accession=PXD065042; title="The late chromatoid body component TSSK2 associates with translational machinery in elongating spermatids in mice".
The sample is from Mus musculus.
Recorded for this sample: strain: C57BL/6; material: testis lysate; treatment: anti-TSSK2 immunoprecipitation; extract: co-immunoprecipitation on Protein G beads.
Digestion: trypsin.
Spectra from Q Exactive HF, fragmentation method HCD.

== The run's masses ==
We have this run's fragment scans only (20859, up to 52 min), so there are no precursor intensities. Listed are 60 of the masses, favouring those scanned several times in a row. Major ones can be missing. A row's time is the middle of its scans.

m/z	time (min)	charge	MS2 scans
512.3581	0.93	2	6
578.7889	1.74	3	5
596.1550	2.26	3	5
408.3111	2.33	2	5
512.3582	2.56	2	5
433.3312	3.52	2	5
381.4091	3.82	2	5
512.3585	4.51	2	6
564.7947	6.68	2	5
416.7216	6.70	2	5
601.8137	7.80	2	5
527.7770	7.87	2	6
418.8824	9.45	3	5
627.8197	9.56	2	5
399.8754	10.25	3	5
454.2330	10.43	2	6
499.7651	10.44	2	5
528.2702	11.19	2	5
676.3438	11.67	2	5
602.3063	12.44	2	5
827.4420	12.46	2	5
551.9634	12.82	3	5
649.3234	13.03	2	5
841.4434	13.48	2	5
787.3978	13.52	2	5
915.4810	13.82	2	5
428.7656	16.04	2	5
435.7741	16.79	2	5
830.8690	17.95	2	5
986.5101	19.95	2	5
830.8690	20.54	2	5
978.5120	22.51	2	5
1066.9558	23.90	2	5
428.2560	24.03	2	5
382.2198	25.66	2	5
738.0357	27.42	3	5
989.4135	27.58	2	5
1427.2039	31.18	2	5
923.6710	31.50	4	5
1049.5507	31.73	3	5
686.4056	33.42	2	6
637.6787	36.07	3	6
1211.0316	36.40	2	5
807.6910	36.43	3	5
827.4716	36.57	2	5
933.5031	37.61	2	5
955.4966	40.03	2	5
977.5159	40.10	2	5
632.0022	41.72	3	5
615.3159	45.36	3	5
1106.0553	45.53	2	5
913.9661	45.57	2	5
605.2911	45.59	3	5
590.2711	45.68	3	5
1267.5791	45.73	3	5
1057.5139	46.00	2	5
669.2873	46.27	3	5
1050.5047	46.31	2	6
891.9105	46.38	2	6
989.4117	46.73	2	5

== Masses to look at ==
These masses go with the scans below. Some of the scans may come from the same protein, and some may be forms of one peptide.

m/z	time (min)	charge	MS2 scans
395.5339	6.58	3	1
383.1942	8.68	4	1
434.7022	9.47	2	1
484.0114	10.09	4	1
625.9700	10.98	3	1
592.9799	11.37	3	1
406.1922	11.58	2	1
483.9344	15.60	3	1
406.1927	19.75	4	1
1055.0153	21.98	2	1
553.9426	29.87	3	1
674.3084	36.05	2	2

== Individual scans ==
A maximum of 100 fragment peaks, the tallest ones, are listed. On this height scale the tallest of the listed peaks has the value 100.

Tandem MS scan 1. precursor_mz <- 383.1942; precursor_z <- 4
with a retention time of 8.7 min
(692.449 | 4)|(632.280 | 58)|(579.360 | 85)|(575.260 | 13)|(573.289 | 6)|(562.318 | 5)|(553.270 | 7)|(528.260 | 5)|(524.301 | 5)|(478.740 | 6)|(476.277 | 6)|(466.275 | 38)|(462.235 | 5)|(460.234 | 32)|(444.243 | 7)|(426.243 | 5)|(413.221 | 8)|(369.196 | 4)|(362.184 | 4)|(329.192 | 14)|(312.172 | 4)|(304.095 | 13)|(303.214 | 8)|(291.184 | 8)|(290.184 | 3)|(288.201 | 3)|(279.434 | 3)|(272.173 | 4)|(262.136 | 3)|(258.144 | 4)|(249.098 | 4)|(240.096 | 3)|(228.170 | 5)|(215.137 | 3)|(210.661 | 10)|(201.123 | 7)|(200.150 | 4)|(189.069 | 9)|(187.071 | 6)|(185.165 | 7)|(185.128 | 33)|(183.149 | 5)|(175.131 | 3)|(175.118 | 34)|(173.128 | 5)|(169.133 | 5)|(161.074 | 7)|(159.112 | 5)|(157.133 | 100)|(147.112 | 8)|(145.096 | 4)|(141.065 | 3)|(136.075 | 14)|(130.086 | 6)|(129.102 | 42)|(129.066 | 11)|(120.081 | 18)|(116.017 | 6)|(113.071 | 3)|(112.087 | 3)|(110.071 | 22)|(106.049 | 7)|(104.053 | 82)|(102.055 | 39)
Candidate: KVSEEMEDHRLR isolated at M+1
Probability: 0.90
Protein: Intraflagellar transport protein 43 homolog (Ift43, Q9DA69)
Peak labels: 104.053 M immonium; 102.055 E immonium; 175.118 y(1); 110.071 H immonium; 413.221 y(6)²⁺; 291.184 y(4)²⁺; 444.243 b(4); 478.740 y(7)²⁺; 573.289 b(5); 228.170 b(2); 112.087 R-NH3 immonium; 288.201 y(2)

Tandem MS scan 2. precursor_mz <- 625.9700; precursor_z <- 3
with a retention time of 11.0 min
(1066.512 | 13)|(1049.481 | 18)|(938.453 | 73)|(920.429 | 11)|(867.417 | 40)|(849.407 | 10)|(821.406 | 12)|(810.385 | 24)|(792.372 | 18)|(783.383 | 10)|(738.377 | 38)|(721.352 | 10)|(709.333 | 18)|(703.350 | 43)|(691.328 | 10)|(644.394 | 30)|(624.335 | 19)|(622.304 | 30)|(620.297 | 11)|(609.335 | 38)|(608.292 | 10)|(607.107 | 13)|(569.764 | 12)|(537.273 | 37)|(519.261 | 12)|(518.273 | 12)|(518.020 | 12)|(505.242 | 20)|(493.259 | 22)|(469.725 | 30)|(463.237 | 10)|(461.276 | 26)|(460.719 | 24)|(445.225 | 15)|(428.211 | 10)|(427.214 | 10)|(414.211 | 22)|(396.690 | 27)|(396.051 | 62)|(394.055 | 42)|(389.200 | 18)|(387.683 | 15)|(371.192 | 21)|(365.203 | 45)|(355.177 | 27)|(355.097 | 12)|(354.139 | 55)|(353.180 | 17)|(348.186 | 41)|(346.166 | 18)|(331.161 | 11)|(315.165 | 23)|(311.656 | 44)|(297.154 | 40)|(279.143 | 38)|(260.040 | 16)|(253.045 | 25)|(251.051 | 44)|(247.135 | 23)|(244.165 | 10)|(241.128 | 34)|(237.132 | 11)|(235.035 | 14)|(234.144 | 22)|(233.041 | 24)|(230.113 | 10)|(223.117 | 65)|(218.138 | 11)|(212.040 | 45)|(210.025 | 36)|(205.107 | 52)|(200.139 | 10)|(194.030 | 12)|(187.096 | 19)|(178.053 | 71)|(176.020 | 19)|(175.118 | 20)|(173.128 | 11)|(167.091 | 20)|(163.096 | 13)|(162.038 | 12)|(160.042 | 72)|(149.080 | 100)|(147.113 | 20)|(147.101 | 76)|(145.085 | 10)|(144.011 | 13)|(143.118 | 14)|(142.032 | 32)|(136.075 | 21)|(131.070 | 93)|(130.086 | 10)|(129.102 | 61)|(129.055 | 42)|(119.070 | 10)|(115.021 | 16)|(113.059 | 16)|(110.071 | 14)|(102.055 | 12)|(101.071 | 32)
Candidate: RAHQESTQAENYLNSK
Probability: 0.99
Protein: Intraflagellar transport protein 43 homolog (Ift43, Q9DA69)
Peak labels: 938.453 b(8); 129.102 y(1)-H2O; 365.203 b(3); 311.656 b(5)²⁺; 348.186 y(3); 867.417 y(7); 297.154 int LNS-H2O; 738.377 y(6); 101.071 Q immonium; 469.725 b(8)²⁺; 622.304 b(5); 396.690 b(7)-H2O²⁺; 355.177 b(6)²⁺; 461.276 y(4); 460.719 b(8)-H2O²⁺; 810.385 b(7); 315.165 int LNS; 247.135 b(4)²⁺; 234.144 y(2); 493.259 b(4); 136.075 Y immonium; 147.113 y(1); 505.242 b(9)²⁺; 624.335 y(5); 792.372 b(7)-H2O; 1049.481 y(9)-NH3; 709.333 b(6); 346.166 b(6)-H2O²⁺; 110.071 H immonium; 1066.512 y(9); 102.055 E immonium; 569.764 b(10)²⁺; 620.297 prec-NH3³⁺; 331.161 y(3)-NH3; 920.429 b(8)-H2O; 130.086 y(1)-NH3; 691.328 b(6)-H2O; 849.407 y(7)-H2O; 721.352 y(6)-NH3

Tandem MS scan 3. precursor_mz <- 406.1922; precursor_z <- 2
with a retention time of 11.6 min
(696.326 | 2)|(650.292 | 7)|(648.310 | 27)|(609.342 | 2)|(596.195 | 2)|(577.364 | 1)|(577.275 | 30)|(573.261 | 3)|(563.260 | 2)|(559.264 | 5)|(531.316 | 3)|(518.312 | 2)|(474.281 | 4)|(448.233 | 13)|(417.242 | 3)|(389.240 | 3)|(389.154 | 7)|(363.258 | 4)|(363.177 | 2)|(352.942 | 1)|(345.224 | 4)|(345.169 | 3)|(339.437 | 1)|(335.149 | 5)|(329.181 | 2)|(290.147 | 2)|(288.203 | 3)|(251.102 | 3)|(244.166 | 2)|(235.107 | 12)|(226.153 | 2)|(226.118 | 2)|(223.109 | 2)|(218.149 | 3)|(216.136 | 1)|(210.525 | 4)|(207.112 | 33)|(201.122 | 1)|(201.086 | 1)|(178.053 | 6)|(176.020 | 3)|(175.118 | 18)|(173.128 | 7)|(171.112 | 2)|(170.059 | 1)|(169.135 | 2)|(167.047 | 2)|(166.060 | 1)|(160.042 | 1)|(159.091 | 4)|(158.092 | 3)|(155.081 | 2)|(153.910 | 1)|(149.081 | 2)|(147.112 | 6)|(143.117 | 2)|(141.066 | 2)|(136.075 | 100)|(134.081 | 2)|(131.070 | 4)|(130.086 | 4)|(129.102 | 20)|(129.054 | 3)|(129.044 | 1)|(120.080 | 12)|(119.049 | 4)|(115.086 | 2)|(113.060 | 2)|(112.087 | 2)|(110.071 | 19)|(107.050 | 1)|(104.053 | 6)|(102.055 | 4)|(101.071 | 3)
Candidate: YAECGLR
Probability: 0.99
Protein: Phospholipid hydroperoxide glutathione peroxidase GPX4 (Gpx4, O70325)
Peak labels: 136.075 Y immonium; 207.112 a(2); 577.275 y(5); 648.310 y(6); 175.118 y(1); 448.233 y(4); 235.107 b(2); 559.264 y(5)-H2O; 102.055 E immonium; 345.224 y(3); 288.203 y(2); 158.092 y(1)-NH3; 143.117 int GL-CO; 171.112 int GL; 112.087 R-NH3 immonium; 201.086 int AE

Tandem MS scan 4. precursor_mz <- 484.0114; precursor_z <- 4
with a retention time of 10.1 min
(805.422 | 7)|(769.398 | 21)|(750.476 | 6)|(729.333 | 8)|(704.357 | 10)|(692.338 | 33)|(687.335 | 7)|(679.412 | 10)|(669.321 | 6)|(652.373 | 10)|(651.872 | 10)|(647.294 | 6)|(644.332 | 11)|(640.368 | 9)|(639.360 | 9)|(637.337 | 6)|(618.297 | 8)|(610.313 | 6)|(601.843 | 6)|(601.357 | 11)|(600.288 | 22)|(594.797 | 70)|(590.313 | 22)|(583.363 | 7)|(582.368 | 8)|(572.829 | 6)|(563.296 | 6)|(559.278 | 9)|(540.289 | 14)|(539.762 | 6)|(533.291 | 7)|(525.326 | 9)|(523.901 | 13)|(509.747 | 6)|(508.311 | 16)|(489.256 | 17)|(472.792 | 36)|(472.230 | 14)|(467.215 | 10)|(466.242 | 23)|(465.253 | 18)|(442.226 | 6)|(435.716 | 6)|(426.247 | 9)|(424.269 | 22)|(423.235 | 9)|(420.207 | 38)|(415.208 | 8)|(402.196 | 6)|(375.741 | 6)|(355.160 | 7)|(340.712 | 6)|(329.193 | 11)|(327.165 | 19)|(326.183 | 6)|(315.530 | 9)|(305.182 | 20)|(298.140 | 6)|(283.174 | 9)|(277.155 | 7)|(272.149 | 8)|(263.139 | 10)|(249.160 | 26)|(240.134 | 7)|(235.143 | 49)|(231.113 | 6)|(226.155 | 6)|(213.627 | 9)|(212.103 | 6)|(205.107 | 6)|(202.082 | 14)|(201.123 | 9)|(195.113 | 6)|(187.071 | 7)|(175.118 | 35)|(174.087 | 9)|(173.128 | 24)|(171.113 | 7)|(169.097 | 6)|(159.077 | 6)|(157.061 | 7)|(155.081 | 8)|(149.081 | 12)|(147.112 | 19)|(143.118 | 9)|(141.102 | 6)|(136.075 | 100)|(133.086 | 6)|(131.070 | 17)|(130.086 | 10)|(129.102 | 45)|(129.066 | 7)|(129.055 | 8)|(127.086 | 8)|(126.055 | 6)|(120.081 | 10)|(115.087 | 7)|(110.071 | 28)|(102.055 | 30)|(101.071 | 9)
Candidate: NSSLTQTGEAPPPKPPRR
Probability: 0.90
Protein: Intraflagellar transport protein 43 homolog (Ift43, Q9DA69)
Peak labels: 472.792 y(8)²⁺; 175.118 y(1); 102.055 E immonium; 424.269 y(7)²⁺; 508.311 y(9)²⁺; 202.082 b(2); 652.373 y(12)²⁺+i; 651.872 y(12)²⁺; 315.530 y(8)³⁺; 525.326 y(4); 174.087 a(2); 101.071 Q immonium; 402.196 b(4); 375.741 y(6)²⁺; 572.829 y(10)²⁺; 750.476 y(6)

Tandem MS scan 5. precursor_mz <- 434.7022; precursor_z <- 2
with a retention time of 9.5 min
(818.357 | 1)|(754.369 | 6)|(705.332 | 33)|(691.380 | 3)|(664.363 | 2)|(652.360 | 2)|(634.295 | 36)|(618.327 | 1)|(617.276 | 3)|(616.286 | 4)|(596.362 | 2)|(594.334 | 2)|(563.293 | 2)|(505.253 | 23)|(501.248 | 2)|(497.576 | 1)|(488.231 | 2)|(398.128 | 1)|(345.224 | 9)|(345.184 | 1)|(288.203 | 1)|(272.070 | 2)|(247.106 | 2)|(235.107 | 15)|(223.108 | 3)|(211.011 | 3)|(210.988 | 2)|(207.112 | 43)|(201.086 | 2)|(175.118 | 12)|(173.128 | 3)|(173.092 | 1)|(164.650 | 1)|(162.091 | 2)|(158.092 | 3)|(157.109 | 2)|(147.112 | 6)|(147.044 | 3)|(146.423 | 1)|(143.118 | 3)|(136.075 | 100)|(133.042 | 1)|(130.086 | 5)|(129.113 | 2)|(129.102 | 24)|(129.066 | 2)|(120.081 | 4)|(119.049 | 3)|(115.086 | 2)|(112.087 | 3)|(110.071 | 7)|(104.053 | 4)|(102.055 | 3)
Relative to scan 3, this peptide measures about 57.02 Da heavier. Recurring here: that scan's b(2), y(1), y(2) and y(3). Shifted by that mass: that scan's y(4) to 505.253, y(5) to 634.295, y(6) to 705.332.
Candidate: YAEC[Carbamidomethyl]GLR
Probability: 0.99
Protein: Phospholipid hydroperoxide glutathione peroxidase GPX4 (Gpx4, O70325)
Peak labels: 136.075 Y immonium; 207.112 a(2); 634.295 y(5); 705.332 y(6); 505.253 y(4); 235.107 b(2); 175.118 y(1); 345.224 y(3); 616.286 y(5)-H2O; 158.092 y(1)-NH3; 102.055 E immonium; 112.087 R-NH3 immonium; 129.113 R immonium; 488.231 y(4)-NH3; 201.086 int AE; 157.109 y(1)-H2O; 288.203 y(2); 133.042 C(cam) immonium; 173.092 int AE-CO

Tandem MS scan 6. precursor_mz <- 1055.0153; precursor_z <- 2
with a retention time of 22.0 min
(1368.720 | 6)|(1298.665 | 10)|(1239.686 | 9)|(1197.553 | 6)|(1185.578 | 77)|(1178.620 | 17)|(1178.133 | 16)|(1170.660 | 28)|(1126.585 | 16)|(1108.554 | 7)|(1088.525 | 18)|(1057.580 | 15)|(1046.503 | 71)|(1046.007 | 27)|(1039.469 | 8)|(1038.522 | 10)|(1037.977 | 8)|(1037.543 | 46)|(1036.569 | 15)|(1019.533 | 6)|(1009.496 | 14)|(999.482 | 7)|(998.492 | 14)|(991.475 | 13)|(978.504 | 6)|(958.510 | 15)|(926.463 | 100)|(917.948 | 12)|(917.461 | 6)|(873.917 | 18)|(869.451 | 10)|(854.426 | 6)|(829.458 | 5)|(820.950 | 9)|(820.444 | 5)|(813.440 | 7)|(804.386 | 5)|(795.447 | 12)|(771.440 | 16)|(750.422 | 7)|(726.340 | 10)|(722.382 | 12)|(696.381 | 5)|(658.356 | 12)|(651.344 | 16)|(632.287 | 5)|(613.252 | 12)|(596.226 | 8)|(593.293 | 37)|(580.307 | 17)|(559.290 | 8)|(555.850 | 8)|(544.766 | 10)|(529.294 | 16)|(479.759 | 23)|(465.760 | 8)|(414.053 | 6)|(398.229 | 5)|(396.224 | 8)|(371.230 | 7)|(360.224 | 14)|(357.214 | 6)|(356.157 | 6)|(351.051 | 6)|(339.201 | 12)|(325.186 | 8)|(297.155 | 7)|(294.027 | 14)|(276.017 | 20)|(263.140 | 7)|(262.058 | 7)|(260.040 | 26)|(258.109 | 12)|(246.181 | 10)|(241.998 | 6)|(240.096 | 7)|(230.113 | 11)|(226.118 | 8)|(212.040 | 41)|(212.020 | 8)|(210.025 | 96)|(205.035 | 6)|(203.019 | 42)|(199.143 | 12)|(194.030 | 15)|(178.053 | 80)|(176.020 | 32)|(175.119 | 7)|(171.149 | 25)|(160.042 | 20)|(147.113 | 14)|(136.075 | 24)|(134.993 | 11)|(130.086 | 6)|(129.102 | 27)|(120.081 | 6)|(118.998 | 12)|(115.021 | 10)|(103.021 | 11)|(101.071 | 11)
Candidate: QEPGSNQEIKEFAAGYNVK
Probability: 0.99
Protein: Phospholipid hydroperoxide glutathione peroxidase GPX4 (Gpx4, O70325)
Peak labels: 926.463 y(17)²⁺; 1046.503 prec-NH3²⁺; 1046.007 prec-H2O²⁺; 129.102 y(1)-H2O; 136.075 Y immonium; 580.307 y(5); 651.344 y(6); 1126.585 y(10); 998.492 y(9); 360.224 y(3); 147.113 y(1); 722.382 y(7); 258.109 b(2); 613.252 b(6); 917.948 y(17)-NH3²⁺; 230.113 a(2); 101.071 a(1); 869.451 y(8); 246.181 y(2); 596.226 b(6)-NH3; 371.230 int EIK; 240.096 b(2)-H2O; 356.157 int PGSN; 1368.720 y(12); 120.081 F immonium; 130.086 y(1)-NH3; 917.461 y(17)-H2O²⁺

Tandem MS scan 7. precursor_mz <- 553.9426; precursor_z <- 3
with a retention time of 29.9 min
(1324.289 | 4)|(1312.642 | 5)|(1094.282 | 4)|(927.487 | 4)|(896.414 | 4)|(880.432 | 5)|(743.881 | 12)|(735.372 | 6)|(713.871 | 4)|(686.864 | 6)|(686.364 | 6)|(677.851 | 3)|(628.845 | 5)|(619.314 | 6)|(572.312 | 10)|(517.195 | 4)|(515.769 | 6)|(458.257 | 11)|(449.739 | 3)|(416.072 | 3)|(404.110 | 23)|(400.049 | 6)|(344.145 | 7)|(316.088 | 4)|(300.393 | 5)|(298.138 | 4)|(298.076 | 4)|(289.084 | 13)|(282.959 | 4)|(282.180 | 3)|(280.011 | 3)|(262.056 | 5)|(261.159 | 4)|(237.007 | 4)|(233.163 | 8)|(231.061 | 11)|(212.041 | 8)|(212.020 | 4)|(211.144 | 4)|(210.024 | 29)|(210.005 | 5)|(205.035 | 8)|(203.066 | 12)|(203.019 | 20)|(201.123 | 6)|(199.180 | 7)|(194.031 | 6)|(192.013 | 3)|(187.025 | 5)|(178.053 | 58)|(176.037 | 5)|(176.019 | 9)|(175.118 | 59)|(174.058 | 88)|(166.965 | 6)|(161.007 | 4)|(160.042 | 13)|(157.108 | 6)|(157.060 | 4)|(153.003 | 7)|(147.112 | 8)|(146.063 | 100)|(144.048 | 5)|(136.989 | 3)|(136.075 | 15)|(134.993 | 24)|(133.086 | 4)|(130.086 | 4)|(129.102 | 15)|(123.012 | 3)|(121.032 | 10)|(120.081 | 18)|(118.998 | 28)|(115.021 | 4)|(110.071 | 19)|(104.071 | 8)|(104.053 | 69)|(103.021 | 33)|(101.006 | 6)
Candidate: [Acetyl]-MDDLLDLGEERRR
Probability: 0.99
Protein: Intraflagellar transport protein 43 homolog (Ift43, Q9DA69)
Peak labels: 146.063 a(1); 174.058 b(1); 104.053 M immonium; 175.118 y(1); 404.110 b(3); 289.084 b(2); 203.066 int DD-CO; 743.881 y(12)²⁺; 231.061 int DD; 458.257 y(7)²⁺; 572.312 y(9)²⁺; 344.145 int DDL; 515.769 y(8)²⁺; 686.864 y(11)²⁺+i; 735.372 y(12)-NH3²⁺; 157.108 y(1)-H2O; 686.364 y(11)²⁺; 517.195 b(4); 449.739 y(7)-NH3²⁺; 677.851 y(11)-NH3²⁺

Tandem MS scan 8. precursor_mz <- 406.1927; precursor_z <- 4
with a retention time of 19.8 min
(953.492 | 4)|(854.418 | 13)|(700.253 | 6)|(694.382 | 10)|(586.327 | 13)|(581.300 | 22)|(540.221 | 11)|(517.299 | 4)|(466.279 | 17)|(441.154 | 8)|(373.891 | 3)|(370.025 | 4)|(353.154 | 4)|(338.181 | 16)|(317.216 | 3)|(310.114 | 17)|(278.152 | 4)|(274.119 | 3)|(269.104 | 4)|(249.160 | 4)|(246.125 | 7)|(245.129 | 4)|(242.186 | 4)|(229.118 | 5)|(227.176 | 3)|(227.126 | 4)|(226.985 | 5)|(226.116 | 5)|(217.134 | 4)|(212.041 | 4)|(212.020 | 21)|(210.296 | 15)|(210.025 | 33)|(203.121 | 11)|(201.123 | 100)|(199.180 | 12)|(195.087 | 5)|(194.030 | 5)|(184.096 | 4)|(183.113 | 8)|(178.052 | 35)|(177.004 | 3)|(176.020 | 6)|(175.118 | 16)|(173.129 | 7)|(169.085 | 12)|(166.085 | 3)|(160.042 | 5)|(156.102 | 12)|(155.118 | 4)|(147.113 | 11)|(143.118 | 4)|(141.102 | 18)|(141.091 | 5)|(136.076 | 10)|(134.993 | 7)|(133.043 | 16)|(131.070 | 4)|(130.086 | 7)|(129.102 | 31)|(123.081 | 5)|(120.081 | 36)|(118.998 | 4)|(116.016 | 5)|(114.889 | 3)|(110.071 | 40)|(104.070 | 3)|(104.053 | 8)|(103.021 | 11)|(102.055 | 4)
Candidate: DIDGHMVC[Carbamidomethyl]LDKYR
Probability: 0.99
Protein: Phospholipid hydroperoxide glutathione peroxidase GPX4 (Gpx4, O70325)
Peak labels: 201.123 a(2); 110.071 H immonium; 581.300 y(4); 310.114 int DGH; 466.279 y(3); 338.181 y(2); 133.043 C(cam) immonium; 175.118 y(1); 854.418 y(6); 136.076 Y immonium; 694.382 y(5); 104.053 M immonium; 441.154 int DGHM; 229.118 b(2); 953.492 y(7)

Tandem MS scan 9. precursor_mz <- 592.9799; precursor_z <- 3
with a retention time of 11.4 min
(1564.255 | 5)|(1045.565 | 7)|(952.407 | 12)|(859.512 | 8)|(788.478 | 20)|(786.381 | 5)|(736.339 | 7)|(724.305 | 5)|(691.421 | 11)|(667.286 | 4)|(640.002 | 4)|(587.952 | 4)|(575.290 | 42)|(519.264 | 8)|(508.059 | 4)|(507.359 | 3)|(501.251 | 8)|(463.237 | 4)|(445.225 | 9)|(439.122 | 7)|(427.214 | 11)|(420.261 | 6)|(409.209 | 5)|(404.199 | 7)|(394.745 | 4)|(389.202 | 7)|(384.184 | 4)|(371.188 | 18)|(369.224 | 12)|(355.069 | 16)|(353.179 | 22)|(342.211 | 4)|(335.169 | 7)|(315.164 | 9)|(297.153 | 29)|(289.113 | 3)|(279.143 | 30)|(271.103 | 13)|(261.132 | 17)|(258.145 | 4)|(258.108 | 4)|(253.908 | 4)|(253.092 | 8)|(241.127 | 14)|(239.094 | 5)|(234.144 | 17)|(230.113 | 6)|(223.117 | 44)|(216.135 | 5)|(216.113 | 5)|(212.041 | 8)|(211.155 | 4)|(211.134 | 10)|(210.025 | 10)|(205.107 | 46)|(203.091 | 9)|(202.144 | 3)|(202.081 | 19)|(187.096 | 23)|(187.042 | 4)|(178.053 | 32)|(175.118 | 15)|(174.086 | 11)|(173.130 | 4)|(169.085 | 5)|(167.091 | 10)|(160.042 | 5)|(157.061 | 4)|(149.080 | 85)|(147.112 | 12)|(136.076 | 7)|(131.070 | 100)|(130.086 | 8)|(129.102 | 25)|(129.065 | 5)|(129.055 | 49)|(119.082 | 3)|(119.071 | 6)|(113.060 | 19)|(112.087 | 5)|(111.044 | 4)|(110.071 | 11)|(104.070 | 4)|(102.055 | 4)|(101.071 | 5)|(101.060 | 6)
Relative to scan 4, the neutral mass is about 156.10 Da lighter. Shared peaks include scan 4's b(2) and y(1). Shifted by that mass, divided by the ion's charge: scan 4's y(4) to 369.224 (y(3) here), y(8)²⁺ to 394.745 (y(7)²⁺ here).
Candidate: NSSLTQTGEAPPPKPPR
Probability: 0.90
Protein: Intraflagellar transport protein 43 homolog (Ift43, Q9DA69)
Peak labels: 788.478 y(7); 202.081 b(2); 175.118 y(1); 271.103 b(3)-H2O; 369.224 y(3); 691.421 y(6); 174.086 a(2); 859.512 y(8); 1045.565 y(10); 101.071 Q immonium; 112.087 R-NH3 immonium; 102.055 E immonium; 384.184 b(4)-H2O; 394.745 y(7)²⁺; 289.113 b(3)

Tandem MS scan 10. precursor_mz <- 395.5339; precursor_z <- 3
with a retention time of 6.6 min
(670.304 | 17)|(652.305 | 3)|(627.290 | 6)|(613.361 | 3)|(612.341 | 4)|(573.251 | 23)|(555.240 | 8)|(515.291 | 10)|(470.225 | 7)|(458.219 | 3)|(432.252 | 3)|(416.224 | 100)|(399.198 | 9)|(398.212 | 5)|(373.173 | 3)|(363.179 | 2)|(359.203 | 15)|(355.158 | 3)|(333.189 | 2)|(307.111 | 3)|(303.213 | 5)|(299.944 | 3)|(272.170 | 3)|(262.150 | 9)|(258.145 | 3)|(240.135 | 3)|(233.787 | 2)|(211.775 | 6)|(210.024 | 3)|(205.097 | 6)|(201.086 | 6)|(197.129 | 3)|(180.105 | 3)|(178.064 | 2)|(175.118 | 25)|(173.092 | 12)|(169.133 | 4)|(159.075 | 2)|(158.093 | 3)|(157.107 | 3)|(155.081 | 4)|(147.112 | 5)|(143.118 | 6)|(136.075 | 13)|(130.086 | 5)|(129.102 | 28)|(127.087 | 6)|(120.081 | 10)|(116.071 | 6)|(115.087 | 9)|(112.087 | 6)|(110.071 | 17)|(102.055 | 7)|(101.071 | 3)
Candidate: AEKEDPVGPSR
Probability: 0.99
Protein: Intraflagellar transport protein 43 homolog (Ift43, Q9DA69)
Peak labels: 416.224 y(4); 175.118 y(1); 573.251 b(5); 670.304 b(6); 359.203 y(3); 173.092 a(2); 515.291 y(5); 399.198 y(4)-NH3; 262.150 y(2); 555.240 b(5)-H2O; 102.055 E immonium; 470.225 int KEDP; 201.086 b(2); 127.087 int GP-CO; 112.087 R-NH3 immonium; 398.212 y(4)-H2O; 612.341 y(6); 155.081 int GP; 169.133 int PV-CO; 458.219 b(4); 355.158 int KED-H2O; 373.173 int KED; 197.129 int PV; 258.145 y(5)²⁺; 157.107 y(1)-H2O; 180.105 y(3)²⁺; 158.093 y(1)-NH3

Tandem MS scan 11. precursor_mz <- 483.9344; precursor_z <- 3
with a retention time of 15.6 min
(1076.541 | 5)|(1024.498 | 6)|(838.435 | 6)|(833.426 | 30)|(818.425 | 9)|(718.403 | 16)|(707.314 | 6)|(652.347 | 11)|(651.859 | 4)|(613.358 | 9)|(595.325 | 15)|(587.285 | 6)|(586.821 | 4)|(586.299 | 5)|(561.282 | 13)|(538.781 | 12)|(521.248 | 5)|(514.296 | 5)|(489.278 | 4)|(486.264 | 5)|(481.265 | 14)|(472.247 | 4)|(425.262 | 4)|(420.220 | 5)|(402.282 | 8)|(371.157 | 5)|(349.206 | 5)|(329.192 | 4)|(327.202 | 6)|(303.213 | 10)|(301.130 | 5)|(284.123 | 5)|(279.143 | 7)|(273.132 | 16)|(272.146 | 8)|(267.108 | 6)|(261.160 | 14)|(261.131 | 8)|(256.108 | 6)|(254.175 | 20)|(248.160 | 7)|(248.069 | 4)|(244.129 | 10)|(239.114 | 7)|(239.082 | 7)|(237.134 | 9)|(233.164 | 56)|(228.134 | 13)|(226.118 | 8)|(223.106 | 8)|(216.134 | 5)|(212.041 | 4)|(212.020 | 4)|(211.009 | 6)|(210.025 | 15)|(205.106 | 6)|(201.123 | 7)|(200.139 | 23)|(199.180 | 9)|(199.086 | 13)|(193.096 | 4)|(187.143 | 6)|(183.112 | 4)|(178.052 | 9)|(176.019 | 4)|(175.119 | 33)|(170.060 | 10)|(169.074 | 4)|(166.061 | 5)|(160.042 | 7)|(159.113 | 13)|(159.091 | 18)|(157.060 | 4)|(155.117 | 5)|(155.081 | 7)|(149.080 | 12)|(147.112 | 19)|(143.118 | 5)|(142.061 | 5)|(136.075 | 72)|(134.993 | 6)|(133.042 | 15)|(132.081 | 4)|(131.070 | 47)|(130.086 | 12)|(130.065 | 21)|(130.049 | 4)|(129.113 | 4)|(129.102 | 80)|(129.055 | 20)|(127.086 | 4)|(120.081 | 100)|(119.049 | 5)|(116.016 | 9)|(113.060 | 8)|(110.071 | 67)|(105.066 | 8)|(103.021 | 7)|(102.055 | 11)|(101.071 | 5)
Candidate: FLIDKN[Deamidated]GC[Carbamidomethyl]VVKR
Probability: 0.99
Protein: Phospholipid hydroperoxide glutathione peroxidase GPX4 (Gpx4, O70325)
Peak labels: 120.081 F immonium; 233.164 a(2); 175.119 y(1); 833.426 y(7); 718.403 y(6); 133.042 C(cam) immonium; 595.325 y(10)²⁺; 261.160 b(2); 481.265 y(8)²⁺; 538.781 y(9)²⁺; 303.213 y(2); 402.282 y(3); 1076.541 y(9); 129.113 R immonium; 651.859 y(11)²⁺

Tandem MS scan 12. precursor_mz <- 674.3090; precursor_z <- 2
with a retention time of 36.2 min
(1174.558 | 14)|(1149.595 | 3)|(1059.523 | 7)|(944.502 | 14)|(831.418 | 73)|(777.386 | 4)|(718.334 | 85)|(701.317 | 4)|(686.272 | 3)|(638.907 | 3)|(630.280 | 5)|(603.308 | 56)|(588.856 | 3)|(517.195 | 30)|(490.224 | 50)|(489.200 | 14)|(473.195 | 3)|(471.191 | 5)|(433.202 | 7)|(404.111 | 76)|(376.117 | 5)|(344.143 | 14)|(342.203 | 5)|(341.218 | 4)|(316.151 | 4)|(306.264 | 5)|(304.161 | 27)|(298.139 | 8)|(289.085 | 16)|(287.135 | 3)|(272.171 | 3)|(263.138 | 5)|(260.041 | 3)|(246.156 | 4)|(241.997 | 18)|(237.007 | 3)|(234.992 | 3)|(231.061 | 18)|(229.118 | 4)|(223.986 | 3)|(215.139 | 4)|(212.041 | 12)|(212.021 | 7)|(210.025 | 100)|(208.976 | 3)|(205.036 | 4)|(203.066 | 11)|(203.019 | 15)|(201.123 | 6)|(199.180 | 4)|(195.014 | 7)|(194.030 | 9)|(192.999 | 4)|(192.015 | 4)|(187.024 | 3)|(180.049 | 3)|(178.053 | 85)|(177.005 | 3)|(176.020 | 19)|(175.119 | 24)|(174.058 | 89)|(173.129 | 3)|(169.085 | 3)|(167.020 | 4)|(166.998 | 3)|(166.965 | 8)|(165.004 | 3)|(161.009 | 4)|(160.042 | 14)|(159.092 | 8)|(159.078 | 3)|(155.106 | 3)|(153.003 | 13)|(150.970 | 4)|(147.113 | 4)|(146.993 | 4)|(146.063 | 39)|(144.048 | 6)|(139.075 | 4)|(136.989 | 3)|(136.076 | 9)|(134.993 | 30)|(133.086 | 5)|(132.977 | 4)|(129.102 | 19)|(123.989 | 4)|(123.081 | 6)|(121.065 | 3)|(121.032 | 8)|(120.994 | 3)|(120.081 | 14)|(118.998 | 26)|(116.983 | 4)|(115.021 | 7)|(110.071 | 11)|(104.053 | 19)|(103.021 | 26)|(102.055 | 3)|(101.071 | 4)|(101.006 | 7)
Compared with scan 7, the neutral mass is about 312.20 Da lighter. The peaks in common include that scan's b(1), b(2), b(3), b(4) and y(1).
Candidate: [Acetyl]-MDDLLDLGEER
Probability: 0.99
Protein: Intraflagellar transport protein 43 homolog (Ift43, Q9DA69)
Peak labels: 174.058 b(1); 718.334 y(6); 404.111 b(3); 831.418 y(7); 603.308 y(5); 490.224 y(4); 146.063 a(1); 517.195 b(4); 304.161 y(2); 175.119 y(1); 104.053 M immonium; 231.061 int DD; 289.085 b(2); 1174.558 y(10); 344.143 int DDL; 944.502 y(8); 489.200 a(4); 203.066 int DD-CO; 433.202 y(3); 1059.523 y(9); 201.123 int DL-CO; 376.117 a(3); 342.203 int DLL; 630.280 b(5); 229.118 int DL; 102.055 E immonium; 473.195 y(4)-NH3; 287.135 y(2)-NH3

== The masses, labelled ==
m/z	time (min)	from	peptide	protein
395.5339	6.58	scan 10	AEKEDPVGPSR	Ift43
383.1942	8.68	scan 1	KVSEEMEDHRLR isolated at M+1	Ift43
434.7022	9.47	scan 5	YAEC[Carbamidomethyl]GLR	Gpx4
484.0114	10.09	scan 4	NSSLTQTGEAPPPKPPRR	Ift43
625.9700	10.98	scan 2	RAHQESTQAENYLNSK	Ift43
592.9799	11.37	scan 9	NSSLTQTGEAPPPKPPR	Ift43
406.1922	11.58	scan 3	YAECGLR	Gpx4
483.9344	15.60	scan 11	FLIDKN[Deamidated]GC[Carbamidomethyl]VVKR	Gpx4
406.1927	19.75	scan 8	DIDGHMVC[Carbamidomethyl]LDKYR	Gpx4
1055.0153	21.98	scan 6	QEPGSNQEIKEFAAGYNVK	Gpx4
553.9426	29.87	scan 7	[Acetyl]-MDDLLDLGEERRR	Ift43
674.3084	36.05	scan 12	[Acetyl]-MDDLLDLGEER	Ift43

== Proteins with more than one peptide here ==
- Scans 1, 2, 4, 7, 9, 10 and 12: 7 peptides of Intraflagellar transport protein 43 homolog (Ift43, Q9DA69). These scans cover residues 1-13, 25-58, 75-86 and 194-204 of its 206 residues.
- Scans 3, 5, 6, 8 and 11: 4 peptides of Phospholipid hydroperoxide glutathione peroxidase GPX4 (Gpx4, O70325). These scans cover residues 48-60, 90-96, 108-126 and 168-179 of its 197 residues.